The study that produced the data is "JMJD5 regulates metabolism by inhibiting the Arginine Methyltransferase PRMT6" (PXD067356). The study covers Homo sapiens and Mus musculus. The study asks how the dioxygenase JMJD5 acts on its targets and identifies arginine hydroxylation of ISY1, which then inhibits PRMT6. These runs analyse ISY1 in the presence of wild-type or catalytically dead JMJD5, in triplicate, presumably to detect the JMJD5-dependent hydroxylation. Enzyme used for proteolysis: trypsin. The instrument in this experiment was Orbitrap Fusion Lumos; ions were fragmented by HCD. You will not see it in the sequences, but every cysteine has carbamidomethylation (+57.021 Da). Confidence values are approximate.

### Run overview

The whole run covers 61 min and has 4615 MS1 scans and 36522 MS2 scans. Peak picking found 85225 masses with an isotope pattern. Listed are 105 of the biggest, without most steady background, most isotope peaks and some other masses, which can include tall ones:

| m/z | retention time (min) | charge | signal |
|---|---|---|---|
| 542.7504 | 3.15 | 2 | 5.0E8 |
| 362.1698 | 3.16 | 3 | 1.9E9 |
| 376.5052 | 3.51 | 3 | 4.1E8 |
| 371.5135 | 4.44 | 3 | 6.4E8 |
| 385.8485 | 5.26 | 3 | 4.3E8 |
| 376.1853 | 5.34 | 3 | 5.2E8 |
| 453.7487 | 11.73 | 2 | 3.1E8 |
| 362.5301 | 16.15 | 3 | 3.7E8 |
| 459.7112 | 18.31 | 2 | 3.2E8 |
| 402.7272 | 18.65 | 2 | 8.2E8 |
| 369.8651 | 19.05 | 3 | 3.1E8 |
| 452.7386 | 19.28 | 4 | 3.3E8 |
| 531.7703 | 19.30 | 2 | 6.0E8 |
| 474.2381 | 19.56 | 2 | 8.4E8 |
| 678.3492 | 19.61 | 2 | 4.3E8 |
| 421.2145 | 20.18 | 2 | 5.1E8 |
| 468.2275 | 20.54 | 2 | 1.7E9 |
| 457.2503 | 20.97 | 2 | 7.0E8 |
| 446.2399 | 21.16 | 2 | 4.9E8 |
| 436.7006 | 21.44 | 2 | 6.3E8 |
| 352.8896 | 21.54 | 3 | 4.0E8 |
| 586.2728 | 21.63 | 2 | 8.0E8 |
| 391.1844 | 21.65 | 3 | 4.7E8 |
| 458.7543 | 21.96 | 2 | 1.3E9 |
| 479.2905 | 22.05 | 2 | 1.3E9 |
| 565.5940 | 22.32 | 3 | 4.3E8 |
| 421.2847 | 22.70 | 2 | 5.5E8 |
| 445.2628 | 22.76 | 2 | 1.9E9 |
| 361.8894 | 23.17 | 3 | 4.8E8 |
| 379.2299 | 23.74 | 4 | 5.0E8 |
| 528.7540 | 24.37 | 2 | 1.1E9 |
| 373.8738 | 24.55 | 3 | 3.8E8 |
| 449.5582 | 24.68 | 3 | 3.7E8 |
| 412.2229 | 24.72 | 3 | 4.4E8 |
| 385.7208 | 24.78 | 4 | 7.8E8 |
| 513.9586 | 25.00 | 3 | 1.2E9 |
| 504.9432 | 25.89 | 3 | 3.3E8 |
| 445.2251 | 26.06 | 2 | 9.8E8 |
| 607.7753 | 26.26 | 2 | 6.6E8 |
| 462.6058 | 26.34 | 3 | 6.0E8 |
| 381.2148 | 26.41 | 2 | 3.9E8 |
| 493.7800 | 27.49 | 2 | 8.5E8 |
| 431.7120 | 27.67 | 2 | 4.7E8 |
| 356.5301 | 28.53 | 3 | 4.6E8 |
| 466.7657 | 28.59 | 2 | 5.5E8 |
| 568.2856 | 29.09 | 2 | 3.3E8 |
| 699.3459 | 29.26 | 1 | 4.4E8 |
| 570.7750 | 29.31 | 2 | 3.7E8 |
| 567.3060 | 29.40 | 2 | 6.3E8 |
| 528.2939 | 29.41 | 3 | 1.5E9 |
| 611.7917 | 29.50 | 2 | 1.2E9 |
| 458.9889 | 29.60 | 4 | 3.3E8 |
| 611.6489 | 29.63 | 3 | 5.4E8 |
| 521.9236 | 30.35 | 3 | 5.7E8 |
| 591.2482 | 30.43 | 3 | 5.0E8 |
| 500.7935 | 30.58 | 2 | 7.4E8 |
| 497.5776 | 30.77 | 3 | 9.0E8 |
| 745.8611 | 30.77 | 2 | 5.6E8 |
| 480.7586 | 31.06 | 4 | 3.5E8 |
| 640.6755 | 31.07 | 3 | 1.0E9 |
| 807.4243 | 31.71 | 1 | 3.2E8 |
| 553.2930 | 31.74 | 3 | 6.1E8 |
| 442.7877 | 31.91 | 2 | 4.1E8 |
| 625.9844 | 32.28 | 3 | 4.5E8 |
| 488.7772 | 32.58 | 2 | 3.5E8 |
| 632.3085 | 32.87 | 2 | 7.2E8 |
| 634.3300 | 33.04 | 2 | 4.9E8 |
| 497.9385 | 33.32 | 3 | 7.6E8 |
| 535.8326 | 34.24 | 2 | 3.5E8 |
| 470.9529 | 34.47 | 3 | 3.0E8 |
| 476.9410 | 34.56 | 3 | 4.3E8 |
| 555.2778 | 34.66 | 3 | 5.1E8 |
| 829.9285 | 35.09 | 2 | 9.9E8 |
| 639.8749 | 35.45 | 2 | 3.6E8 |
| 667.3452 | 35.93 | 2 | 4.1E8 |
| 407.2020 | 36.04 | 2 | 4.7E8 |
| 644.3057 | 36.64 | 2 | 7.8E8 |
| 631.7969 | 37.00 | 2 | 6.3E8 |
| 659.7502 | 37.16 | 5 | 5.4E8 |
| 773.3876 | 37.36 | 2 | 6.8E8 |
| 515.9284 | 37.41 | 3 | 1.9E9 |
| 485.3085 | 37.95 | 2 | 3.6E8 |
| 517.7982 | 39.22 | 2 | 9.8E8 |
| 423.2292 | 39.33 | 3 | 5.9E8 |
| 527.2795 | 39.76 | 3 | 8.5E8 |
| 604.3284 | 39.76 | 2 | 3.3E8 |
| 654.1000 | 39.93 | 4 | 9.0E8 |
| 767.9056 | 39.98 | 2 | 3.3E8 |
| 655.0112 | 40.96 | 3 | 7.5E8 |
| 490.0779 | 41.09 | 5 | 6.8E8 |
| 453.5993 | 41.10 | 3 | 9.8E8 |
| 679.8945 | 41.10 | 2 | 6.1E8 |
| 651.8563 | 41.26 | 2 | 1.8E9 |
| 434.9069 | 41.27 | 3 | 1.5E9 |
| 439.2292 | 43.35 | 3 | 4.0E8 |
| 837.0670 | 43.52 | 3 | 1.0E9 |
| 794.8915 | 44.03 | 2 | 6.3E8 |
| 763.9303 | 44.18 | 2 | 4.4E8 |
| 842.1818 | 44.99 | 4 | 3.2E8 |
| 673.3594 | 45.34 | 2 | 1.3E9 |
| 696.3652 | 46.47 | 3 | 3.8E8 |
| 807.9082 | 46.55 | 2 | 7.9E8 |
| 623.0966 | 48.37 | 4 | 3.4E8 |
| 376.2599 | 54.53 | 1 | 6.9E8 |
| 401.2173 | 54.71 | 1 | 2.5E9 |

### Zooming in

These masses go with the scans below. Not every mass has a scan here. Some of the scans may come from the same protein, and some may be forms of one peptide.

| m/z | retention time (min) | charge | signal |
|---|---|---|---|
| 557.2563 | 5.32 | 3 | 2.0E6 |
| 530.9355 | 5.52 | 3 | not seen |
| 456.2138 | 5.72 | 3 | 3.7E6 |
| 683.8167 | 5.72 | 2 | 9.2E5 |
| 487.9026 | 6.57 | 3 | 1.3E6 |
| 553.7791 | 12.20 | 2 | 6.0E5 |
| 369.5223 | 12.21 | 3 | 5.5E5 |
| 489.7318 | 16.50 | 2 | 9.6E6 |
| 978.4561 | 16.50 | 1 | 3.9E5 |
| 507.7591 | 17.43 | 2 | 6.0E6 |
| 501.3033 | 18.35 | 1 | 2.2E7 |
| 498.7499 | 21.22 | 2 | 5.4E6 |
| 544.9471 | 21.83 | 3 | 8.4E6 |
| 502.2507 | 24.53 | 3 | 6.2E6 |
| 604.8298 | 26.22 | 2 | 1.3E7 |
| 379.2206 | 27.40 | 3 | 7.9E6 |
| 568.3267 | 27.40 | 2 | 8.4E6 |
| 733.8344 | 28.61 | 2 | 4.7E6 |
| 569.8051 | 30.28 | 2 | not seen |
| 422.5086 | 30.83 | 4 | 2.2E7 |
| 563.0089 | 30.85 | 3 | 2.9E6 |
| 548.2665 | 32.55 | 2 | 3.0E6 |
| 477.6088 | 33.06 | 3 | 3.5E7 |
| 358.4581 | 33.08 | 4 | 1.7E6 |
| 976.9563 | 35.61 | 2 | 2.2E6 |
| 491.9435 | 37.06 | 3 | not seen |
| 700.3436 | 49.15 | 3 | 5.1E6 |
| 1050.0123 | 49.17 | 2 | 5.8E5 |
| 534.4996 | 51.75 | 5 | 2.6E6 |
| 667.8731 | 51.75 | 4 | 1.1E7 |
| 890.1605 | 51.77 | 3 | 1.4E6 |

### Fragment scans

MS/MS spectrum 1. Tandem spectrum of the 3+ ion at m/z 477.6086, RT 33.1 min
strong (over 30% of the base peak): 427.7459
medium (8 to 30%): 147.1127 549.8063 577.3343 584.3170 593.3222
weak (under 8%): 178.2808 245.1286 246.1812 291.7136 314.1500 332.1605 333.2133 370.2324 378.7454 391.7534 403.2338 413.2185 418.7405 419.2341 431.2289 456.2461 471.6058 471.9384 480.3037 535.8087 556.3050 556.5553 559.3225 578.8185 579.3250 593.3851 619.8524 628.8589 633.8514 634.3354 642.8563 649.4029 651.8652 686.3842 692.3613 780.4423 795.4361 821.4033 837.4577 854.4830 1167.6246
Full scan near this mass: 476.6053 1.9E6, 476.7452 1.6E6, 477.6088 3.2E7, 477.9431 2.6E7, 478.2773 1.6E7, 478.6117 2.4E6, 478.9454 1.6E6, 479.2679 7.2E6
Matched peaks: 427.75 (b7^2), 593.32 (b10^2), 584.32 (b10-18^2), 577.33 (y5), 549.81 (b9^2), 147.11 (y1), 628.86 (y11-18^2), 642.86 (b11^2), 370.23 (b6^2), 854.48 (b7), 246.18 (y2), 333.21 (y3), 480.30 (b4-17), 332.16 (int. PFS), 471.94 (precursor-18^3 13C), 633.85 (b11-18^2), 837.46 (b7-17), 418.74 (b7-18^2), 419.23 (b7-17^2), 471.61 (precursor-18^3), 593.39 (b5-17), 821.40 (y7), 314.15 (int. PFS-18), 245.13 (int. PF), 1167.62 (b10-18), 692.36 (y6), 559.32 (y5-18), 431.23 (int. PFSV)
Top candidate: RRIAIEDPFSVK
Match confidence: 0.99
Source protein: Terminal uridylyltransferase 4 (TUT4, Q5TAX3)

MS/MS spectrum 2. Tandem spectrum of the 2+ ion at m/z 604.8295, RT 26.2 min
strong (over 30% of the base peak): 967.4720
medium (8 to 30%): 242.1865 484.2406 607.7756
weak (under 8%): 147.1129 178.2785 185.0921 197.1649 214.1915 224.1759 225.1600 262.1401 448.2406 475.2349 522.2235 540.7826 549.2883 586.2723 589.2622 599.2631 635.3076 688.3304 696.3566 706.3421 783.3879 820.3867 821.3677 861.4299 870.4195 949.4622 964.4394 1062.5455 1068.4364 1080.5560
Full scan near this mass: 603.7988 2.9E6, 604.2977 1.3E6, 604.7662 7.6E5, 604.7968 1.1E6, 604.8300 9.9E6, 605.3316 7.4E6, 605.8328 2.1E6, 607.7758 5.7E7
Matched peaks: 967.47 (y9), 484.24 (y9^2), 242.19 (b2), 870.42 (y8), 1080.56 (y10), 783.39 (y7), 949.46 (y9-18), 224.18 (b2-18), 549.29 (y5), 147.11 (y1), 540.78 (y10^2), 448.24 (y4), 262.14 (y2), 696.36 (y6), 214.19 (a2), 1062.55 (b10), 185.09 (int. PS), 225.16 (b2-17), 475.23 (y9-18^2)
Top candidate: KIPSSFTSVDK
Match confidence: 0.99
Source protein: Terminal uridylyltransferase 4 (TUT4, Q5TAX3)

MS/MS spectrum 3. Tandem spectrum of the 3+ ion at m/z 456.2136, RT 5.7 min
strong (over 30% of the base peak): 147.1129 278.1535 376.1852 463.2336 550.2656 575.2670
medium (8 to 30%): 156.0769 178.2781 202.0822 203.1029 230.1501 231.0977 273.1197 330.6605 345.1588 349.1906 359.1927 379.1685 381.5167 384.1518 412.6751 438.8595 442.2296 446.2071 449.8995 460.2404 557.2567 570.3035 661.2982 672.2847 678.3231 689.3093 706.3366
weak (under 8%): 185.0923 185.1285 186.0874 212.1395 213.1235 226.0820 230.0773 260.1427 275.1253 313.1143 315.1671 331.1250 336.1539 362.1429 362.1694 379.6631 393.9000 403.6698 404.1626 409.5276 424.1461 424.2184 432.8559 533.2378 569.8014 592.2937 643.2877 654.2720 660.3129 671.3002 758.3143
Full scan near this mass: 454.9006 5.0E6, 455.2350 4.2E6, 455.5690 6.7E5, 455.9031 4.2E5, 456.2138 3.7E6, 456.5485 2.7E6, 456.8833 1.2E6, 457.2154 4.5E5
Matched peaks: 550.27 (y5), 575.27 (b5), 463.23 (y4), 147.11 (y1), 278.15 (y2), 349.19 (y3), 661.30 (y6-17), 273.12 (int. SNA), 359.19 (b3), 442.23 (b4-18), 678.32 (y6), 689.31 (b6), 460.24 (b4), 557.26 (b5-18), 446.21 (y4-17), 672.28 (b6-17), 230.15 (b2), 231.10 (int. TE), 330.66 (y6-18^2), 345.16 (b6^2), 202.08 (int. SN), 203.10 (int. TE-28), 313.11 (int. TDN-18), 336.15 (b6-18^2), 230.08 (int. DN), 404.16 (int. SNAM), 212.14 (b2-18), 260.14 (y2-18), 671.30 (b6-18), 186.09 (int. NA), 533.24 (y5-17), 331.13 (int. TDN), 213.12 (b2-17), 660.31 (y6-18)
Top candidate: KTETDNQSNAMK
Match confidence: 0.99
Source protein: Terminal uridylyltransferase 4 (TUT4, Q5TAX3)

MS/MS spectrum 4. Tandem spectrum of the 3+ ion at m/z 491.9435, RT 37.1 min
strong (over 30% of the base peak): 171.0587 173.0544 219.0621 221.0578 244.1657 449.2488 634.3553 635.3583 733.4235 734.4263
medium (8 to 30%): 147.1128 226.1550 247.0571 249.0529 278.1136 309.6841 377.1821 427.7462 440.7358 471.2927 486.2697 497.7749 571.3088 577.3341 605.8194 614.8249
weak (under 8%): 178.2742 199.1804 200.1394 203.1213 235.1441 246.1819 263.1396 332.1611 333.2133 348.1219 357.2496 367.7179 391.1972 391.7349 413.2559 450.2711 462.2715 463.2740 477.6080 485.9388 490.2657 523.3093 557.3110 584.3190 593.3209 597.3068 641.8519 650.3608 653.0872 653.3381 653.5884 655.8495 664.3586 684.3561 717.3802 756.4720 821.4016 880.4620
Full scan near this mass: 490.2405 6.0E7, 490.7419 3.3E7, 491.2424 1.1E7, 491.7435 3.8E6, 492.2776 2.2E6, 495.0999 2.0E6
Matched peaks: 449.25 (b7^2), 577.33 (y5), 147.11 (y1), 614.82 (b10^2), 605.82 (b10-18^2), 440.74 (b7-17^2), 571.31 (b9^2), 497.77 (b8^2), 486.27 (precursor-17^3), 664.36 (b11^2), 462.27 (y4-18), 523.31 (b4-17), 333.21 (y3), 880.46 (b7-17), 391.73 (b6^2), 332.16 (int. PFS), 485.94 (precursor-18^3), 655.85 (b11-17^2), 821.40 (y7), 246.18 (y2)
Top candidate: (+43.01)-RRIAIEDPFSVK
Match confidence: 0.30
Source protein: Terminal uridylyltransferase 4 (TUT4, Q5TAX3), if the peptide is right

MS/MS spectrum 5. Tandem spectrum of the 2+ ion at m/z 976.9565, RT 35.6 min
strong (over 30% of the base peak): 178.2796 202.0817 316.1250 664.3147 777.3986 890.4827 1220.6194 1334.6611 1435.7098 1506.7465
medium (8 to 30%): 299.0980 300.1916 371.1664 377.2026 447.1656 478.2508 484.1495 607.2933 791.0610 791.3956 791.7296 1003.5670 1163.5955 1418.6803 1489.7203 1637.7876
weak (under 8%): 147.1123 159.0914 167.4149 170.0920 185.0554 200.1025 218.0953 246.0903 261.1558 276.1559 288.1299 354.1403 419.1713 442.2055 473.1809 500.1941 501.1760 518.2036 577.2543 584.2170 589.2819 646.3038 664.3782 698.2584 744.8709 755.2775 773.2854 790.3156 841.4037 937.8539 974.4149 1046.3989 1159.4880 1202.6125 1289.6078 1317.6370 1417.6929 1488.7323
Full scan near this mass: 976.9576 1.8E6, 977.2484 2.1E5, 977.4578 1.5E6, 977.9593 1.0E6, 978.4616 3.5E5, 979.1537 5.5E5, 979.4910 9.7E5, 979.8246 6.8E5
Matched peaks: 1435.71 (y13), 664.31 (y6), 1506.75 (y14), 1220.62 (y11), 890.48 (y8), 1334.66 (y12), 777.40 (y7), 202.08 (b2), 316.13 (b3), 478.25 (y4), 1003.57 (y9), 1163.60 (y10), 447.17 (b4), 1637.79 (y15), 299.10 (b3-17), 377.20 (y3), 607.29 (y5), 1489.72 (y14-17), 1418.68 (y13-17), 501.18 (b5-17), 518.20 (b5), 147.11 (y1), 1317.64 (y12-17), 1488.73 (y14-18), 1417.69 (y13-18), 288.13 (a3), 246.09 (int. NM), 185.06 (b2-17), 646.30 (y6-18), 1289.61 (b12), 790.32 (b8), 218.10 (int. NM-28), 589.28 (y5-18), 276.16 (y2), 500.19 (b5-18), 1202.61 (y11-18), 1159.49 (b11-17), 773.29 (b8-17), 744.87 (y14-18^2), 419.17 (a4), 1046.40 (b10-17)
Top candidate: SNNMATNGCILLGETTEK
Match confidence: 0.99
Source protein: Terminal uridylyltransferase 4 (TUT4, Q5TAX3)

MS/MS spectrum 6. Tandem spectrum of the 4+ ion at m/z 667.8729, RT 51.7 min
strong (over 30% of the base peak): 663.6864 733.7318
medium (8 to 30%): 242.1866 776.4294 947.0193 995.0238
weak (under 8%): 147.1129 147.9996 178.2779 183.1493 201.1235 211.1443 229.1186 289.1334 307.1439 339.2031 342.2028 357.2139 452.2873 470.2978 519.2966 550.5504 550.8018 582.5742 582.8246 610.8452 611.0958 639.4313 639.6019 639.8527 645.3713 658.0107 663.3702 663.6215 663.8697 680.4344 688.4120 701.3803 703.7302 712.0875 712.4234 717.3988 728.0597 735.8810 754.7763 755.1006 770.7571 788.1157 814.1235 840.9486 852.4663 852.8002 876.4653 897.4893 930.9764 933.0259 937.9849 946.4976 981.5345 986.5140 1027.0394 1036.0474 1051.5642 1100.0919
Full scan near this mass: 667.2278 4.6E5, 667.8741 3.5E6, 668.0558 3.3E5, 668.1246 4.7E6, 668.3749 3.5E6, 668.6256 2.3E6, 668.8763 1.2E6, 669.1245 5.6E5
Matched peaks: 733.73 (y18^3), 663.69 (y16^3), 995.02 (y16^2), 242.19 (int. LK), 776.43 (y19^3), 307.14 (y2), 639.85 (y21^4 13C), 229.12 (b2), 183.15 (int. PL-28), 1100.09 (y18^2), 582.82 (y19^4 13C), 639.60 (y21^4), 610.85 (b11^2), 755.10 (b19^3), 788.12 (b20^3), 211.14 (int. PL), 663.62 (precursor-17^4), 582.57 (y19^4), 342.20 (b3), 946.50 (y15^2), 701.38 (y17^3), 717.40 (b18^3), 519.30 (y4), 852.80 (y21^3 13C), 147.11 (y1), 663.87 (precursor-17^4 13C), 663.37 (precursor-18^4), 201.12 (a2), 986.51 (y16-17^2), 937.98 (y15-17^2), 1051.56 (y17^2), 452.29 (b4-18), 852.47 (y21^3), 470.30 (b4), 814.12 (y20^3), 680.43 (b6), 357.21 (int. DLK), 289.13 (y2-18)
Top candidate: IDLKPLPPMTNRFREILDLVCK
Match confidence: 0.99
Source protein: Terminal uridylyltransferase 4 (TUT4, Q5TAX3)

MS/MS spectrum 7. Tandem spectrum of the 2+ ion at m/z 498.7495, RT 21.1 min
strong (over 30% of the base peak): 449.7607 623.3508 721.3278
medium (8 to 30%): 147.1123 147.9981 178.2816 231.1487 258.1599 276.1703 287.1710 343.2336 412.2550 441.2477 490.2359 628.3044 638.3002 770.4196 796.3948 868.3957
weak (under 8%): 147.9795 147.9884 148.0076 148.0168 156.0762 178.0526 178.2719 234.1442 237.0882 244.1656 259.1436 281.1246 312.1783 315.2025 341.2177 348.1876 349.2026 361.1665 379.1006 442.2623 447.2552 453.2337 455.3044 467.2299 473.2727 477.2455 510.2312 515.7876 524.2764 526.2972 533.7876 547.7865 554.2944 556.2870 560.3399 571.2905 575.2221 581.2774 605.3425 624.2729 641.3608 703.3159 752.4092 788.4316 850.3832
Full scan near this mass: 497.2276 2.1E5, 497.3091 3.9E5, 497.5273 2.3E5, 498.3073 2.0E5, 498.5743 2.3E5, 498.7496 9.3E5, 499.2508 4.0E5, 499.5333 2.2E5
Matched peaks: 721.33 (y6), 623.35 (y6-98), 449.76 (precursor-98^2), 868.40 (y7), 147.11 (y1), 770.42 (y7-98), 276.17 (b2), 343.23 (y3), 412.26 (y4-98), 490.24 (precursor-17^2), 258.16 (b2-18), 259.14 (b2-17), 361.17 (y6^2), 752.41 (b7-98), 850.38 (b7), 575.22 (int. PNS(+79.97)PV), 556.29 (b5-98), 526.30 (y5-98), 379.10 (int. PNS(+79.97)), 510.23 (y4), 703.32 (y6-18), 624.27 (y5), 312.18 (y6-98^2)
Top candidate: KFPNS(+79.97)PVK
Match confidence: 0.99
Source protein: Terminal uridylyltransferase 4 (TUT4, Q5TAX3)

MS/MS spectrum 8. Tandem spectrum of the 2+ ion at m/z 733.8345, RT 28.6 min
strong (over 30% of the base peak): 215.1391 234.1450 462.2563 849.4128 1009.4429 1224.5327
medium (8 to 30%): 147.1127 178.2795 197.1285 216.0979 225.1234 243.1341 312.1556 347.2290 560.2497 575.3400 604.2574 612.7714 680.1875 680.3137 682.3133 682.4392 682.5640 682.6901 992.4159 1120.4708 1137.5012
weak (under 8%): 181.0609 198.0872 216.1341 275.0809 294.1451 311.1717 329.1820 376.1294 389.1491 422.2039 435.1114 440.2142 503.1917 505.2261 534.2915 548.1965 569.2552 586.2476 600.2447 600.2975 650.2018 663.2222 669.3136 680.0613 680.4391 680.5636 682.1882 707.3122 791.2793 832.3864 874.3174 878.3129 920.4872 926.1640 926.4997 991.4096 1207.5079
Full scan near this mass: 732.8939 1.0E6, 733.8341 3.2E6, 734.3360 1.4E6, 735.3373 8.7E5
Matched peaks: 1009.44 (y8), 1224.53 (y10), 215.14 (a2), 849.41 (y7), 462.26 (y4), 234.15 (y2), 216.10 (int. SQ), 347.23 (y3), 1120.47 (y9-17), 1137.50 (y9), 243.13 (b2), 575.34 (y5), 312.16 (b3-18), 147.11 (y1), 560.25 (y9-18^2), 992.42 (y8-17), 225.12 (b2-18), 612.77 (y10^2), 604.26 (y10-17^2), 329.18 (int. LSQ), 198.09 (int. SQ-18), 440.21 (b4-18), 874.32 (b7-18), 311.17 (int. LSQ-18), 600.24 (b5-18), 505.23 (y8^2), 1207.51 (y10-17), 569.26 (y9^2), 503.19 (int. NCID), 376.13 (int. SQC), 275.08 (int. CN), 832.39 (y7-17), 435.11 (int. CNC), 389.15 (int. CID), 669.31 (y11^2), 548.20 (int. CNCI), 216.13 (y2-18)
Top candidate: ELSQCNCIDLSK
Match confidence: 0.99
Source protein: Terminal uridylyltransferase 4 (TUT4, Q5TAX3)

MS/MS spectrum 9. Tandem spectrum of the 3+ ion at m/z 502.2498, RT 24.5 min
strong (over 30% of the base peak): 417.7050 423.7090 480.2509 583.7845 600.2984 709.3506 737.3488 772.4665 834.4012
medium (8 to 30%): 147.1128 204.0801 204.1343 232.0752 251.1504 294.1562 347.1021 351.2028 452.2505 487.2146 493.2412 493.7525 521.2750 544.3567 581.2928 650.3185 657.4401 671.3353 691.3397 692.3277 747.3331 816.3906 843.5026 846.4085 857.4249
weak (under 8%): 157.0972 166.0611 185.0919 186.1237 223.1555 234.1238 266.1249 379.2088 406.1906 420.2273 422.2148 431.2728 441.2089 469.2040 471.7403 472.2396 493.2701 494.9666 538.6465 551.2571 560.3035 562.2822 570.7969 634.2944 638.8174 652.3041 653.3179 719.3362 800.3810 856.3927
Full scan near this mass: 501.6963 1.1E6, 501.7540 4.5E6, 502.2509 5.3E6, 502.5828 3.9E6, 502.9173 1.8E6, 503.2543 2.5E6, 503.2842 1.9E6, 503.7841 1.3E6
Matched peaks: 417.71 (y7^2), 834.40 (y7), 600.30 (b5), 737.35 (y6), 671.34 (b6), 487.21 (b4), 147.11 (y1), 650.32 (y5), 816.39 (y7-18), 521.28 (y4), 420.23 (y3), 469.20 (b4-18), 719.34 (y6-18)
Top candidate: KQDDLAPSETCLK
Match confidence: 0.99
Source protein: Terminal uridylyltransferase 4 (TUT4, Q5TAX3)

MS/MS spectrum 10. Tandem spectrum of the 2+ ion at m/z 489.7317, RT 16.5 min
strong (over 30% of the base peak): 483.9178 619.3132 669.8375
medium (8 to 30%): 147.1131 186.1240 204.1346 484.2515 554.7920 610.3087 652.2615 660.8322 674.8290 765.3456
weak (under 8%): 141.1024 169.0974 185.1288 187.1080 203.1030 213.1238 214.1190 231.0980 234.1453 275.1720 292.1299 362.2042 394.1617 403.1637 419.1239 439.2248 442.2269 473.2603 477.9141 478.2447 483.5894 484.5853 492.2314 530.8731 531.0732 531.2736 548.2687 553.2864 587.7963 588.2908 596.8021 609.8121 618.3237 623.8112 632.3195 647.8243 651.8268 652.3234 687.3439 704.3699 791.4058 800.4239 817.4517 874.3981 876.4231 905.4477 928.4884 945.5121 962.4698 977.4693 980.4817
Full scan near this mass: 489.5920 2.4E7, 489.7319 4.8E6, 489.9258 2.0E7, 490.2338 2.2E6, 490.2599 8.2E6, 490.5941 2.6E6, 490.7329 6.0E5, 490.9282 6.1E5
Matched peaks: 765.35 (y6), 186.12 (a2), 652.26 (y5), 147.11 (y1), 214.12 (b2), 492.23 (y4), 234.15 (y2)
Top candidate: NVICEESK
Match confidence: 0.99
Source protein: Terminal uridylyltransferase 4 (TUT4, Q5TAX3)

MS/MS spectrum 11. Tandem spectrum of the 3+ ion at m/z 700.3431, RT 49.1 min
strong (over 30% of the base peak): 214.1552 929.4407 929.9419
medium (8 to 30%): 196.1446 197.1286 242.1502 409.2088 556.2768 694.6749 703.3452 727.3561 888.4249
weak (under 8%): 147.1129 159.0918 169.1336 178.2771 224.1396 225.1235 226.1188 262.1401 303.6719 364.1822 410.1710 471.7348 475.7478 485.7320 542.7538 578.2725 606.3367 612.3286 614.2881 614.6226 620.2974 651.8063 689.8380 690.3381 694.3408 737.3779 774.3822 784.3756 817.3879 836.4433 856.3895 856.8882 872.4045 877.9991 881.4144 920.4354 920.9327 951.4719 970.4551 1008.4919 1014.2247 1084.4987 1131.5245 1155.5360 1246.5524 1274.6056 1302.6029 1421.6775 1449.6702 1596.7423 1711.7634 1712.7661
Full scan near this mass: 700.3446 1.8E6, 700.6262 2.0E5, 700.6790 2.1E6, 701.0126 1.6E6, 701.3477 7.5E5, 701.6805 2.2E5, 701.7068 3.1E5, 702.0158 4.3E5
Matched peaks: 929.94 (y15^2 13C), 929.44 (y15^2), 214.16 (a2), 694.67 (precursor-17^3), 727.36 (int. PQRMVD), 888.42 (y7), 556.28 (y4), 703.35 (y5), 409.21 (y3), 242.15 (b2), 1131.52 (y9), 224.14 (b2-18), 694.34 (precursor-18^3), 262.14 (y2), 774.38 (y6), 159.09 (imm W), 1008.49 (b9-17), 920.93 (y15-17^2), 147.11 (y1), 1246.55 (y10), 951.47 (b8-17), 920.44 (y15-18^2), 226.12 (int. PQ), 836.44 (b7-17), 612.33 (int. PQRMV), 225.12 (b2-17), 690.34 (b12-18^2 13C), 689.84 (b12-18^2), 606.34 (b5-17), 737.38 (b6-17), 475.75 (b8-18^2), 303.67 (b5-17^2), 872.40 (y14-17^2), 410.17 (int. FFD)
Top candidate: QIPQRMVDGWNAFFFDK
Match confidence: 0.99
Source protein: Terminal uridylyltransferase 4 (TUT4, Q5TAX3)

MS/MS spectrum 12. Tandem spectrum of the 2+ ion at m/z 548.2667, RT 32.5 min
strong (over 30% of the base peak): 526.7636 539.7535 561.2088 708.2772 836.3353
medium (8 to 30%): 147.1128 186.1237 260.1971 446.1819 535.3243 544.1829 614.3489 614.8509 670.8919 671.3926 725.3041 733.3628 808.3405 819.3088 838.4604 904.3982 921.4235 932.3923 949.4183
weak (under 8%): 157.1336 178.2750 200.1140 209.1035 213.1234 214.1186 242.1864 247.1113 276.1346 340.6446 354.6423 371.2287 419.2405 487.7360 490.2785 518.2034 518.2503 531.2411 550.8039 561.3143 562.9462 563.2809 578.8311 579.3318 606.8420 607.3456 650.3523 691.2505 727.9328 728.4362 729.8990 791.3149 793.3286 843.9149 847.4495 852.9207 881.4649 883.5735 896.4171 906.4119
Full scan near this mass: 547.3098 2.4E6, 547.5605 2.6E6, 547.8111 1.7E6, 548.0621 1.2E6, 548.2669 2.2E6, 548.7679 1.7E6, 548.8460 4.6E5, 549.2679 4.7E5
Matched peaks: 539.75 (precursor-17^2), 836.34 (b6), 561.21 (b4), 708.28 (b5), 147.11 (y1), 260.20 (y2), 949.42 (b7), 535.32 (y4), 819.31 (b6-17), 921.42 (a7), 932.39 (b7-17), 544.18 (b4-17), 446.18 (b3), 808.34 (a6), 650.35 (y5), 896.42 (y7), 354.64 (b5^2), 691.25 (b5-17), 371.23 (y3-17), 242.19 (y2-18), 276.13 (int. FQ), 200.11 (b1)
Top candidate: (+43.01)-RMDDFQLK
Match confidence: 0.90
Source protein: Terminal uridylyltransferase 4 (TUT4, Q5TAX3)

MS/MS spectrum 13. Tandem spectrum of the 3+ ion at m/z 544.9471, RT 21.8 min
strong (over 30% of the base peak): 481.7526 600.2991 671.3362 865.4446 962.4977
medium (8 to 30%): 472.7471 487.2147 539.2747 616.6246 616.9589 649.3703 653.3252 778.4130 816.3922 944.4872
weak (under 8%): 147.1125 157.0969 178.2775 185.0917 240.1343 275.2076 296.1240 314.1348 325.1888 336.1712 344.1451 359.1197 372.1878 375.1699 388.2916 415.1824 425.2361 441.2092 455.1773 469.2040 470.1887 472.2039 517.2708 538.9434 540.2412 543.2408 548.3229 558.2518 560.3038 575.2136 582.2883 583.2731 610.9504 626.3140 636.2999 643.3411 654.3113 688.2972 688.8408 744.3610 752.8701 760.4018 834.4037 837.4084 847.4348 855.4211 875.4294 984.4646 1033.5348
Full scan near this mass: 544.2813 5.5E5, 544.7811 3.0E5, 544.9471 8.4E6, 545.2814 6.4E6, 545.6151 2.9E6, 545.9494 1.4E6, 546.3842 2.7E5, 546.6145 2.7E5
Against scan 9, the neutral mass is about 128.09 Da heavier. Shared peaks include that scan's b4, b5, b6 and y1. Shifted by that mass: scan 9's y3 to 548.32 (y4 here), y4 to 649.37 (y5 here), y5 to 778.41 (y6 here), y6 to 865.44 (y7 here), y7 to 962.50 (y8 here).
Matched peaks: 481.75 (y8^2), 962.50 (y8), 671.34 (b6), 600.30 (b5), 865.44 (y7), 487.21 (b4), 649.37 (y5), 778.41 (y6), 472.75 (y8-18^2), 944.49 (y8-18), 653.33 (b6-18), 539.27 (precursor-17^3), 654.31 (b6-17), 147.11 (y1), 517.27 (y9^2), 415.18 (int. DDLA), 643.34 (a6), 583.27 (b5-17), 548.32 (y4), 469.20 (b4-18), 688.30 (int. PSETCL), 538.94 (precursor-18^3), 582.29 (b5-18), 185.09 (int. PS), 275.21 (y2), 847.43 (y7-18), 1033.53 (y9), 344.15 (int. DDL), 752.87 (y13^2), 372.19 (b3), 157.10 (int. PS-28), 472.20 (int. QDDL), 744.36 (y13-17^2), 470.19 (b4-17), 760.40 (y6-18), 296.12 (int. PSE-18), 359.12 (int. QDD), 388.29 (y3), 240.13 (b2-17), 688.84 (y12^2), 325.19 (y5^2), 837.41 (b8-18), 314.13 (int. PSE), 336.17 (b6^2), 575.21 (int. PSETC), 855.42 (b8), 984.46 (b9), 375.17 (int. TCL)
Top candidate: KQDDLAPSETCLKK
Match confidence: 0.99
Source protein: Terminal uridylyltransferase 4 (TUT4, Q5TAX3)

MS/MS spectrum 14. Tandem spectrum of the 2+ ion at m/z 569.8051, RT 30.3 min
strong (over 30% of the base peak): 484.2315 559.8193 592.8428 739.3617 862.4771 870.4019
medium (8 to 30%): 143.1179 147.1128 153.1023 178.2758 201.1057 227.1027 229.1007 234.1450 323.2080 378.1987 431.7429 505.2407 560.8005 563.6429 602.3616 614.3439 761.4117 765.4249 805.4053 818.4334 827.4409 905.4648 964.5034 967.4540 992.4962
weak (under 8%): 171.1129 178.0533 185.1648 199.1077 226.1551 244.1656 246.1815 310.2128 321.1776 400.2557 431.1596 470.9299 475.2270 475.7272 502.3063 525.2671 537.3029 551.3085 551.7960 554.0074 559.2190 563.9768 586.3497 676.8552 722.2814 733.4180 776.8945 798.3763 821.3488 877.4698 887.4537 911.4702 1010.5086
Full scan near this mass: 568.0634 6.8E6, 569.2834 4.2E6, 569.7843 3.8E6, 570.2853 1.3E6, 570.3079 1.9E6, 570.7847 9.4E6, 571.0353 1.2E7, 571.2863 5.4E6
Matched peaks: 484.23 (b4-17), 147.11 (y1), 560.80 (precursor-18^2), 905.46 (b8), 992.50 (b9), 818.43 (b7), 761.41 (b6), 234.15 (y2), 964.50 (a9), 614.34 (b5), 378.20 (y4), 877.47 (a8), 911.47 (y8), 586.35 (a5), 887.45 (b8-18), 321.18 (y3), 733.42 (a6), 798.38 (y7), 525.27 (y5)
Top candidate: ARLCLFGSSK
Match confidence: 0.99
Source protein: Terminal uridylyltransferase 4 (TUT4, Q5TAX3)

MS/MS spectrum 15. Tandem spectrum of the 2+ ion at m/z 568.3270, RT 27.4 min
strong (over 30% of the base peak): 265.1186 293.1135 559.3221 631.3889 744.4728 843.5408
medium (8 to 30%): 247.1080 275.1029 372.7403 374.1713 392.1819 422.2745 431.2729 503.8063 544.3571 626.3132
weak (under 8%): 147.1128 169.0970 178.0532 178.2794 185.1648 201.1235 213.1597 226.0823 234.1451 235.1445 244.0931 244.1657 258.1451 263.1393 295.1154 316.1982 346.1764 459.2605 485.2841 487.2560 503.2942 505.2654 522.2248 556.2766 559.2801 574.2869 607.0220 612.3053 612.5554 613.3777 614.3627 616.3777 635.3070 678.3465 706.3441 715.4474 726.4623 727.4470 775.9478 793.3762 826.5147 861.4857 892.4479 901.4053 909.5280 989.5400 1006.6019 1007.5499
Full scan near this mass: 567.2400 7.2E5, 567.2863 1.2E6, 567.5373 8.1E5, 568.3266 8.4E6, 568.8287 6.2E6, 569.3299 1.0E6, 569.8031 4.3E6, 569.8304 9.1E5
Matched peaks: 744.47 (y6), 631.39 (y5), 843.54 (y7), 559.32 (precursor-18^2), 293.11 (b2), 265.12 (a2), 392.18 (b3), 422.27 (y7^2), 374.17 (b3-18), 544.36 (y4), 372.74 (y6^2), 275.10 (b2-18), 503.81 (y8^2), 431.27 (y3), 614.36 (y5-17), 727.45 (y6-17), 185.16 (int. VI-28), 147.11 (y1), 316.20 (y5^2), 613.38 (y5-18), 989.54 (b8), 861.49 (b7), 826.51 (y7-17), 726.46 (y6-18), 213.16 (int. VI), 574.29 (b5-18), 235.14 (int. YV-28), 258.15 (y2-17), 263.14 (int. YV), 1006.60 (y8), 201.12 (int. IS), 487.26 (b4-18), 505.27 (b4), 485.28 (int. SIRQ)
Top candidate: EYVISIRQK
Match confidence: 0.99
Source protein: Terminal uridylyltransferase 4 (TUT4, Q5TAX3)
Another precursor seems to contribute: ENVSALDMEK, charge 2, m/z 568.27; its peaks: 244.09 (b2), 522.22 (y4), 635.31 (y5), 706.34 (y6), 793.38 (y7), 892.45 (y8)

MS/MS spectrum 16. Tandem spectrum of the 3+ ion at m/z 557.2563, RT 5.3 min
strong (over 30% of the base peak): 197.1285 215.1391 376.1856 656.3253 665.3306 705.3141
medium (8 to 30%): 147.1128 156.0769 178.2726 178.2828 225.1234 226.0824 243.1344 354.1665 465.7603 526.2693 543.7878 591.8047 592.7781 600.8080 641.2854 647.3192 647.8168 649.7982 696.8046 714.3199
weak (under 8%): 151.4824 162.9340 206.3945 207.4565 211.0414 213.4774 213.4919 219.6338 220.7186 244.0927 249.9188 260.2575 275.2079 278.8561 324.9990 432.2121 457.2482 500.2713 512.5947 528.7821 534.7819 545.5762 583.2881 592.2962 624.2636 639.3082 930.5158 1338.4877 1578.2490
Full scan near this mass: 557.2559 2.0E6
Matched peaks: 215.14 (a2), 705.31 (y12-18^2), 665.33 (y12-98^2), 465.76 (y8^2), 225.12 (b2-18), 649.80 (y11^2), 543.79 (y10-98^2), 714.32 (y12^2), 600.81 (y11-98^2), 592.78 (y10^2), 147.11 (y1), 354.17 (b3-18), 226.08 (int. EN-18), 641.29 (y11-17^2), 243.13 (b2), 244.09 (int. EN), 930.52 (y8), 457.25 (y8-17^2), 500.27 (y9-98^2), 275.21 (y2)
Top candidate: EIENSS(+79.97)PNRNSSKK
Match confidence: 0.95
Source protein: Terminal uridylyltransferase 4 (TUT4, Q5TAX3)

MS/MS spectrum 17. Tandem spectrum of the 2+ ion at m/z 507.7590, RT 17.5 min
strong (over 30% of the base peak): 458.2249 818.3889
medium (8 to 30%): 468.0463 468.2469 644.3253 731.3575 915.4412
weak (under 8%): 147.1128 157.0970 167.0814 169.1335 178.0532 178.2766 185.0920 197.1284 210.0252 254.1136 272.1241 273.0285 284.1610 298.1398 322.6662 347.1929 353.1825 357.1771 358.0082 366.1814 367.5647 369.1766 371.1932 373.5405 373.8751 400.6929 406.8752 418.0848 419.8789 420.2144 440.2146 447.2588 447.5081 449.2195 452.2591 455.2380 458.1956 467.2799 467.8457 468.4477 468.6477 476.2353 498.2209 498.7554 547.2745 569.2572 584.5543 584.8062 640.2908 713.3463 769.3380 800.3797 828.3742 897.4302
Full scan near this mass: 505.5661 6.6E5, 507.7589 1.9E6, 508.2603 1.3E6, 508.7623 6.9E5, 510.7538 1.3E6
Matched peaks: 458.22 (y9^2), 818.39 (y8), 644.33 (y6), 915.44 (y9), 731.36 (y7), 468.25 (b5), 357.18 (y7-18^2), 169.13 (a2), 197.13 (b2), 185.09 (int. PS), 449.22 (y9-18^2), 322.67 (y6^2), 147.11 (y1), 254.11 (int. PSS-18), 157.10 (int. PS-28), 272.12 (int. PSS), 498.76 (precursor-18^2), 800.38 (y8-18), 347.19 (y3), 440.21 (int. PSSPA), 547.27 (y5), 167.08 (int. PS-18), 371.19 (b4), 569.26 (int. PSSPAE), 298.14 (int. PAE), 476.24 (y4), 353.18 (b4-18), 400.69 (y8-18^2), 897.43 (y9-18), 284.16 (b3), 498.22 (int. PAEAE), 713.35 (y7-18), 369.18 (int. PSSP), 366.18 (y7^2)
Top candidate: VPSSPAEAEK
Match confidence: 0.99
Source protein: Terminal uridylyltransferase 4 (TUT4, Q5TAX3)

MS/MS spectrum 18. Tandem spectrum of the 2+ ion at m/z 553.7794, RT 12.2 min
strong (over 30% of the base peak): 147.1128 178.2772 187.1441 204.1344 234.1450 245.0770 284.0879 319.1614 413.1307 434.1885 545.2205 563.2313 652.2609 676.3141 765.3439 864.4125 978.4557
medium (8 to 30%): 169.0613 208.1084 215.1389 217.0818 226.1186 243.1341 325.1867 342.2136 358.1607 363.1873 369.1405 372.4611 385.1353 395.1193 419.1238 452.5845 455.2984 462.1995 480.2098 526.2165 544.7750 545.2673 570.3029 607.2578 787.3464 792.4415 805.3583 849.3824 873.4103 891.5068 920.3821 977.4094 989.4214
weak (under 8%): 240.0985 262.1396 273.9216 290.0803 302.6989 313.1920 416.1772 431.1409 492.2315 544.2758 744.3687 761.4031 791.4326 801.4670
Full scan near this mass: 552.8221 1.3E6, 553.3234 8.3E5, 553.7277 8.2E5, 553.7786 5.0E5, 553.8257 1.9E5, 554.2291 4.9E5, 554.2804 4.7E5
Against scan 10, this peptide measures about 128.10 Da heavier. The peaks in common include that scan's y1, y2, y4, y5 and y6. Moved by the same mass: that scan's b2 to 342.21 (b3 here).
Matched peaks: 978.46 (y8), 864.41 (y7), 765.34 (y6), 234.15 (y2), 652.26 (y5), 147.11 (y1), 873.41 (b7), 545.27 (precursor-17^2), 226.12 (b2-17), 363.19 (y3), 455.30 (b4), 342.21 (b3), 325.19 (b3-17), 544.78 (precursor-18^2), 419.12 (int. CEE), 492.23 (y4), 744.37 (b6)
Top candidate: KNVICEESK
Match confidence: 0.99
Source protein: Terminal uridylyltransferase 4 (TUT4, Q5TAX3)

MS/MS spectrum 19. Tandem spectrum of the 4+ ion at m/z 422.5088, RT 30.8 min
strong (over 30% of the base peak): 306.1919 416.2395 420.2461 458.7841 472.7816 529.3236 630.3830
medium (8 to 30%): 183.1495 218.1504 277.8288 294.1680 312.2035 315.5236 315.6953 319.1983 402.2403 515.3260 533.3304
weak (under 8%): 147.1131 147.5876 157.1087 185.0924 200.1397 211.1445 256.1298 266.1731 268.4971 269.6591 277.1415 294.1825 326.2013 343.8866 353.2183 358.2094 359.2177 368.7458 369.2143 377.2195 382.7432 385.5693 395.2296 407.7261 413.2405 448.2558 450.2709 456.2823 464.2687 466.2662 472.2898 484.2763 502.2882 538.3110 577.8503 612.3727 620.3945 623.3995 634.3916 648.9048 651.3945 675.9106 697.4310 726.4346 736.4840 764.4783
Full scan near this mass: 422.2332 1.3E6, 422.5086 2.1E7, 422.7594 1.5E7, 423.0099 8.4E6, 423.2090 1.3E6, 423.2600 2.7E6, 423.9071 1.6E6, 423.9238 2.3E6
Matched peaks: 472.78 (b8^2), 529.32 (b9^2), 416.24 (b7^2), 630.38 (y6), 420.25 (y4), 315.52 (b8^3), 277.83 (b7^3), 294.17 (b2), 315.70 (y6^2), 533.33 (y5), 319.20 (y3), 218.15 (y2), 183.15 (int. LP-28), 147.11 (y1), 353.22 (b9^3), 651.39 (int. PGLRNI), 634.39 (b11^2), 620.39 (y11^2), 359.22 (b6^2), 211.14 (int. LP), 612.37 (y6-18), 407.73 (b7-17^2), 266.17 (a2), 147.59 (b2^2), 484.28 (int. PITTA), 413.24 (int. PITT), 538.31 (int. PGLRN), 675.91 (b12-18^2), 648.90 (y12^2), 277.14 (b2-17), 200.14 (y2-18), 697.43 (y13^2), 464.27 (b8-17^2), 385.57 (b10^3), 577.85 (b10^2), 726.43 (y7-17)
Top candidate: RHPGLRNILPITTAK
Match confidence: 0.99
Source protein: Terminal uridylyltransferase 4 (TUT4, Q5TAX3)

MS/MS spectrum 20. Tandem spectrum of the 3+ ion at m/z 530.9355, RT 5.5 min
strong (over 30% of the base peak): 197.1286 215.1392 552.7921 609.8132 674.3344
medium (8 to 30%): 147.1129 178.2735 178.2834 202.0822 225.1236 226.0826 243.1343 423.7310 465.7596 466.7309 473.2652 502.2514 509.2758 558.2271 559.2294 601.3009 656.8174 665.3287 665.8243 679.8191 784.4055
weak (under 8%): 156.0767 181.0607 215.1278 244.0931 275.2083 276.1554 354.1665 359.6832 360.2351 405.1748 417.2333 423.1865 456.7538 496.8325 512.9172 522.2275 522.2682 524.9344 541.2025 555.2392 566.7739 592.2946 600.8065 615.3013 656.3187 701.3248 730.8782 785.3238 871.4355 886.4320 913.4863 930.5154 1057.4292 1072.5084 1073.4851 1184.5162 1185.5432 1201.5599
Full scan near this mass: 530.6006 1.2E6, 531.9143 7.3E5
Matched peaks: 215.14 (a2), 674.33 (y12^2), 609.81 (y11^2), 552.79 (y10^2), 665.82 (y12-17^2), 225.12 (b2-18), 465.76 (y8^2), 665.33 (y12-18^2), 509.28 (y9^2), 147.11 (y1), 243.13 (b2), 601.30 (y11-17^2), 226.08 (int. EN-18), 202.08 (int. NS), 354.17 (b3-18), 930.52 (y8), 244.09 (int. EN), 275.21 (y2), 600.81 (y11-18^2), 555.24 (b5-18), 417.23 (y7^2), 730.88 (y13^2), 913.49 (y8-17), 456.75 (y8-18^2)
Top candidate: EIENSSPNRNSSKK at M+1
Match confidence: 0.99
Source protein: Terminal uridylyltransferase 4 (TUT4, Q5TAX3)

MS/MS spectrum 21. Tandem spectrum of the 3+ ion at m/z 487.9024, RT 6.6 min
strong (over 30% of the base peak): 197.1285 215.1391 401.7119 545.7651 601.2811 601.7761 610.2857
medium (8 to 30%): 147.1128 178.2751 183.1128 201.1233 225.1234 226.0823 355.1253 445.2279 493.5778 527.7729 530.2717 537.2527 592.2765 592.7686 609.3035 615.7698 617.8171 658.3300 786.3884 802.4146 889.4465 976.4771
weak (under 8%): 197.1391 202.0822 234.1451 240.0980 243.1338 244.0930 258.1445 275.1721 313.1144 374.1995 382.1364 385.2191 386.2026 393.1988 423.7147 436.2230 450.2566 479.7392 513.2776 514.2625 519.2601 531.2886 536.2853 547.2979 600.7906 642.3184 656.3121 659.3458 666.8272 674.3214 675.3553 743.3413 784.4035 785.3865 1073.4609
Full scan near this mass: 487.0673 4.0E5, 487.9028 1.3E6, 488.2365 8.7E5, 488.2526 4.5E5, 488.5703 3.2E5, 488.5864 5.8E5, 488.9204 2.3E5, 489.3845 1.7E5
Against scan 16, this peptide measures about 208.06 Da lighter. Shared peaks include scan 16's b2 and y1. Shifted by that mass, divided by the ion's charge: that scan's y11^2 to 545.77 (y10^2 here), y12^2 to 610.29 (y11^2 here).
Matched peaks: 610.29 (y11^2), 215.14 (a2), 401.71 (y7^2), 545.77 (y10^2), 601.78 (y11-17^2), 601.28 (y11-18^2), 802.41 (y7), 445.23 (y8^2), 537.25 (y10-17^2), 225.12 (b2-18), 889.45 (y8), 226.08 (int. EN-18), 147.11 (y1), 976.48 (y9), 234.15 (y2), 244.09 (int. EN), 785.39 (y7-17), 202.08 (int. NS), 243.13 (b2), 436.22 (y8-18^2), 479.74 (y9-18^2), 784.40 (y7-18), 656.31 (int. PNRNSS), 393.20 (y7-17^2), 666.83 (y12^2)
Top candidate: EIENSSPNRNSSK
Match confidence: 0.99
Source protein: Terminal uridylyltransferase 4 (TUT4, Q5TAX3)

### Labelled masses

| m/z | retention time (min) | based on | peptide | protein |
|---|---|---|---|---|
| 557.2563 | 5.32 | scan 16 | EIENSS(+79.97)PNRNSSKK | TUT4 |
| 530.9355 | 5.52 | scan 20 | EIENSSPNRNSSKK at M+1 | TUT4 |
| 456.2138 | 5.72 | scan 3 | KTETDNQSNAMK | TUT4 |
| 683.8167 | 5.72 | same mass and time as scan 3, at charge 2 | KTETDNQSNAMK | TUT4 |
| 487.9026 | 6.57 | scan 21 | EIENSSPNRNSSK | TUT4 |
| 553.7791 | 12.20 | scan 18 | KNVICEESK | TUT4 |
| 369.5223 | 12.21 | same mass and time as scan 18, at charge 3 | KNVICEESK | TUT4 |
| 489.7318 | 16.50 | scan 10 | NVICEESK | TUT4 |
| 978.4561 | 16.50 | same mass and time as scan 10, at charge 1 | NVICEESK | TUT4 |
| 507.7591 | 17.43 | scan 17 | VPSSPAEAEK | TUT4 |
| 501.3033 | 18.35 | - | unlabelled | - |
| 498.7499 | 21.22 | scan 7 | KFPNS(+79.97)PVK | TUT4 |
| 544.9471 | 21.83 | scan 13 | KQDDLAPSETCLKK | TUT4 |
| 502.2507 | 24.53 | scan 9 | KQDDLAPSETCLK | TUT4 |
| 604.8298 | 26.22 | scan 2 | KIPSSFTSVDK | TUT4 |
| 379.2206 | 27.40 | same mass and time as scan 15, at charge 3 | EYVISIRQK | TUT4 |
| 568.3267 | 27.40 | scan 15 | EYVISIRQK | TUT4 |
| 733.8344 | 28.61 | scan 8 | ELSQCNCIDLSK | TUT4 |
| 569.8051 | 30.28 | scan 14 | ARLCLFGSSK | TUT4 |
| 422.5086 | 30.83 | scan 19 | RHPGLRNILPITTAK | TUT4 |
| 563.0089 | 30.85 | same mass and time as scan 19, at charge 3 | RHPGLRNILPITTAK | TUT4 |
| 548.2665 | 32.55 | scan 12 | (+43.01)-RMDDFQLK | TUT4 |
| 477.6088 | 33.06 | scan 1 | RRIAIEDPFSVK | TUT4 |
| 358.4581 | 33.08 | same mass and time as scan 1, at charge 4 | RRIAIEDPFSVK | TUT4 |
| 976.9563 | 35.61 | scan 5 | SNNMATNGCILLGETTEK | TUT4 |
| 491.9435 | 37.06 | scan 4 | (+43.01)-RRIAIEDPFSVK (only a guess) | TUT4, if the peptide is right |
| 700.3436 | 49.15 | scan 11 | QIPQRMVDGWNAFFFDK | TUT4 |
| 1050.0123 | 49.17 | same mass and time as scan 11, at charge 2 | QIPQRMVDGWNAFFFDK | TUT4 |
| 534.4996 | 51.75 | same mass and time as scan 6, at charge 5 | IDLKPLPPMTNRFREILDLVCK | TUT4 |
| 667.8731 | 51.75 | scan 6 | IDLKPLPPMTNRFREILDLVCK | TUT4 |
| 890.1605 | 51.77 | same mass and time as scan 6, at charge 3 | IDLKPLPPMTNRFREILDLVCK | TUT4 |

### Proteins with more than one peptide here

- Scans 1, 2, 3, 5, 6, 7, 8, 9, 10, 11, 12, 13, 14, 15, 16, 17, 18, 19, 20 and 21: 19 peptides of Terminal uridylyltransferase 4 (TUT4, Q5TAX3). These scans cover residues 16-24, 44-57, 100-107, 153-162, 183-193, 553-560, 600-611, 669-680, 738-755, 815-840, 935-956, 991-1000, 1040-1054, 1151-1167 and 1204-1212 of its 1644 residues. Scan 4 may belong here too.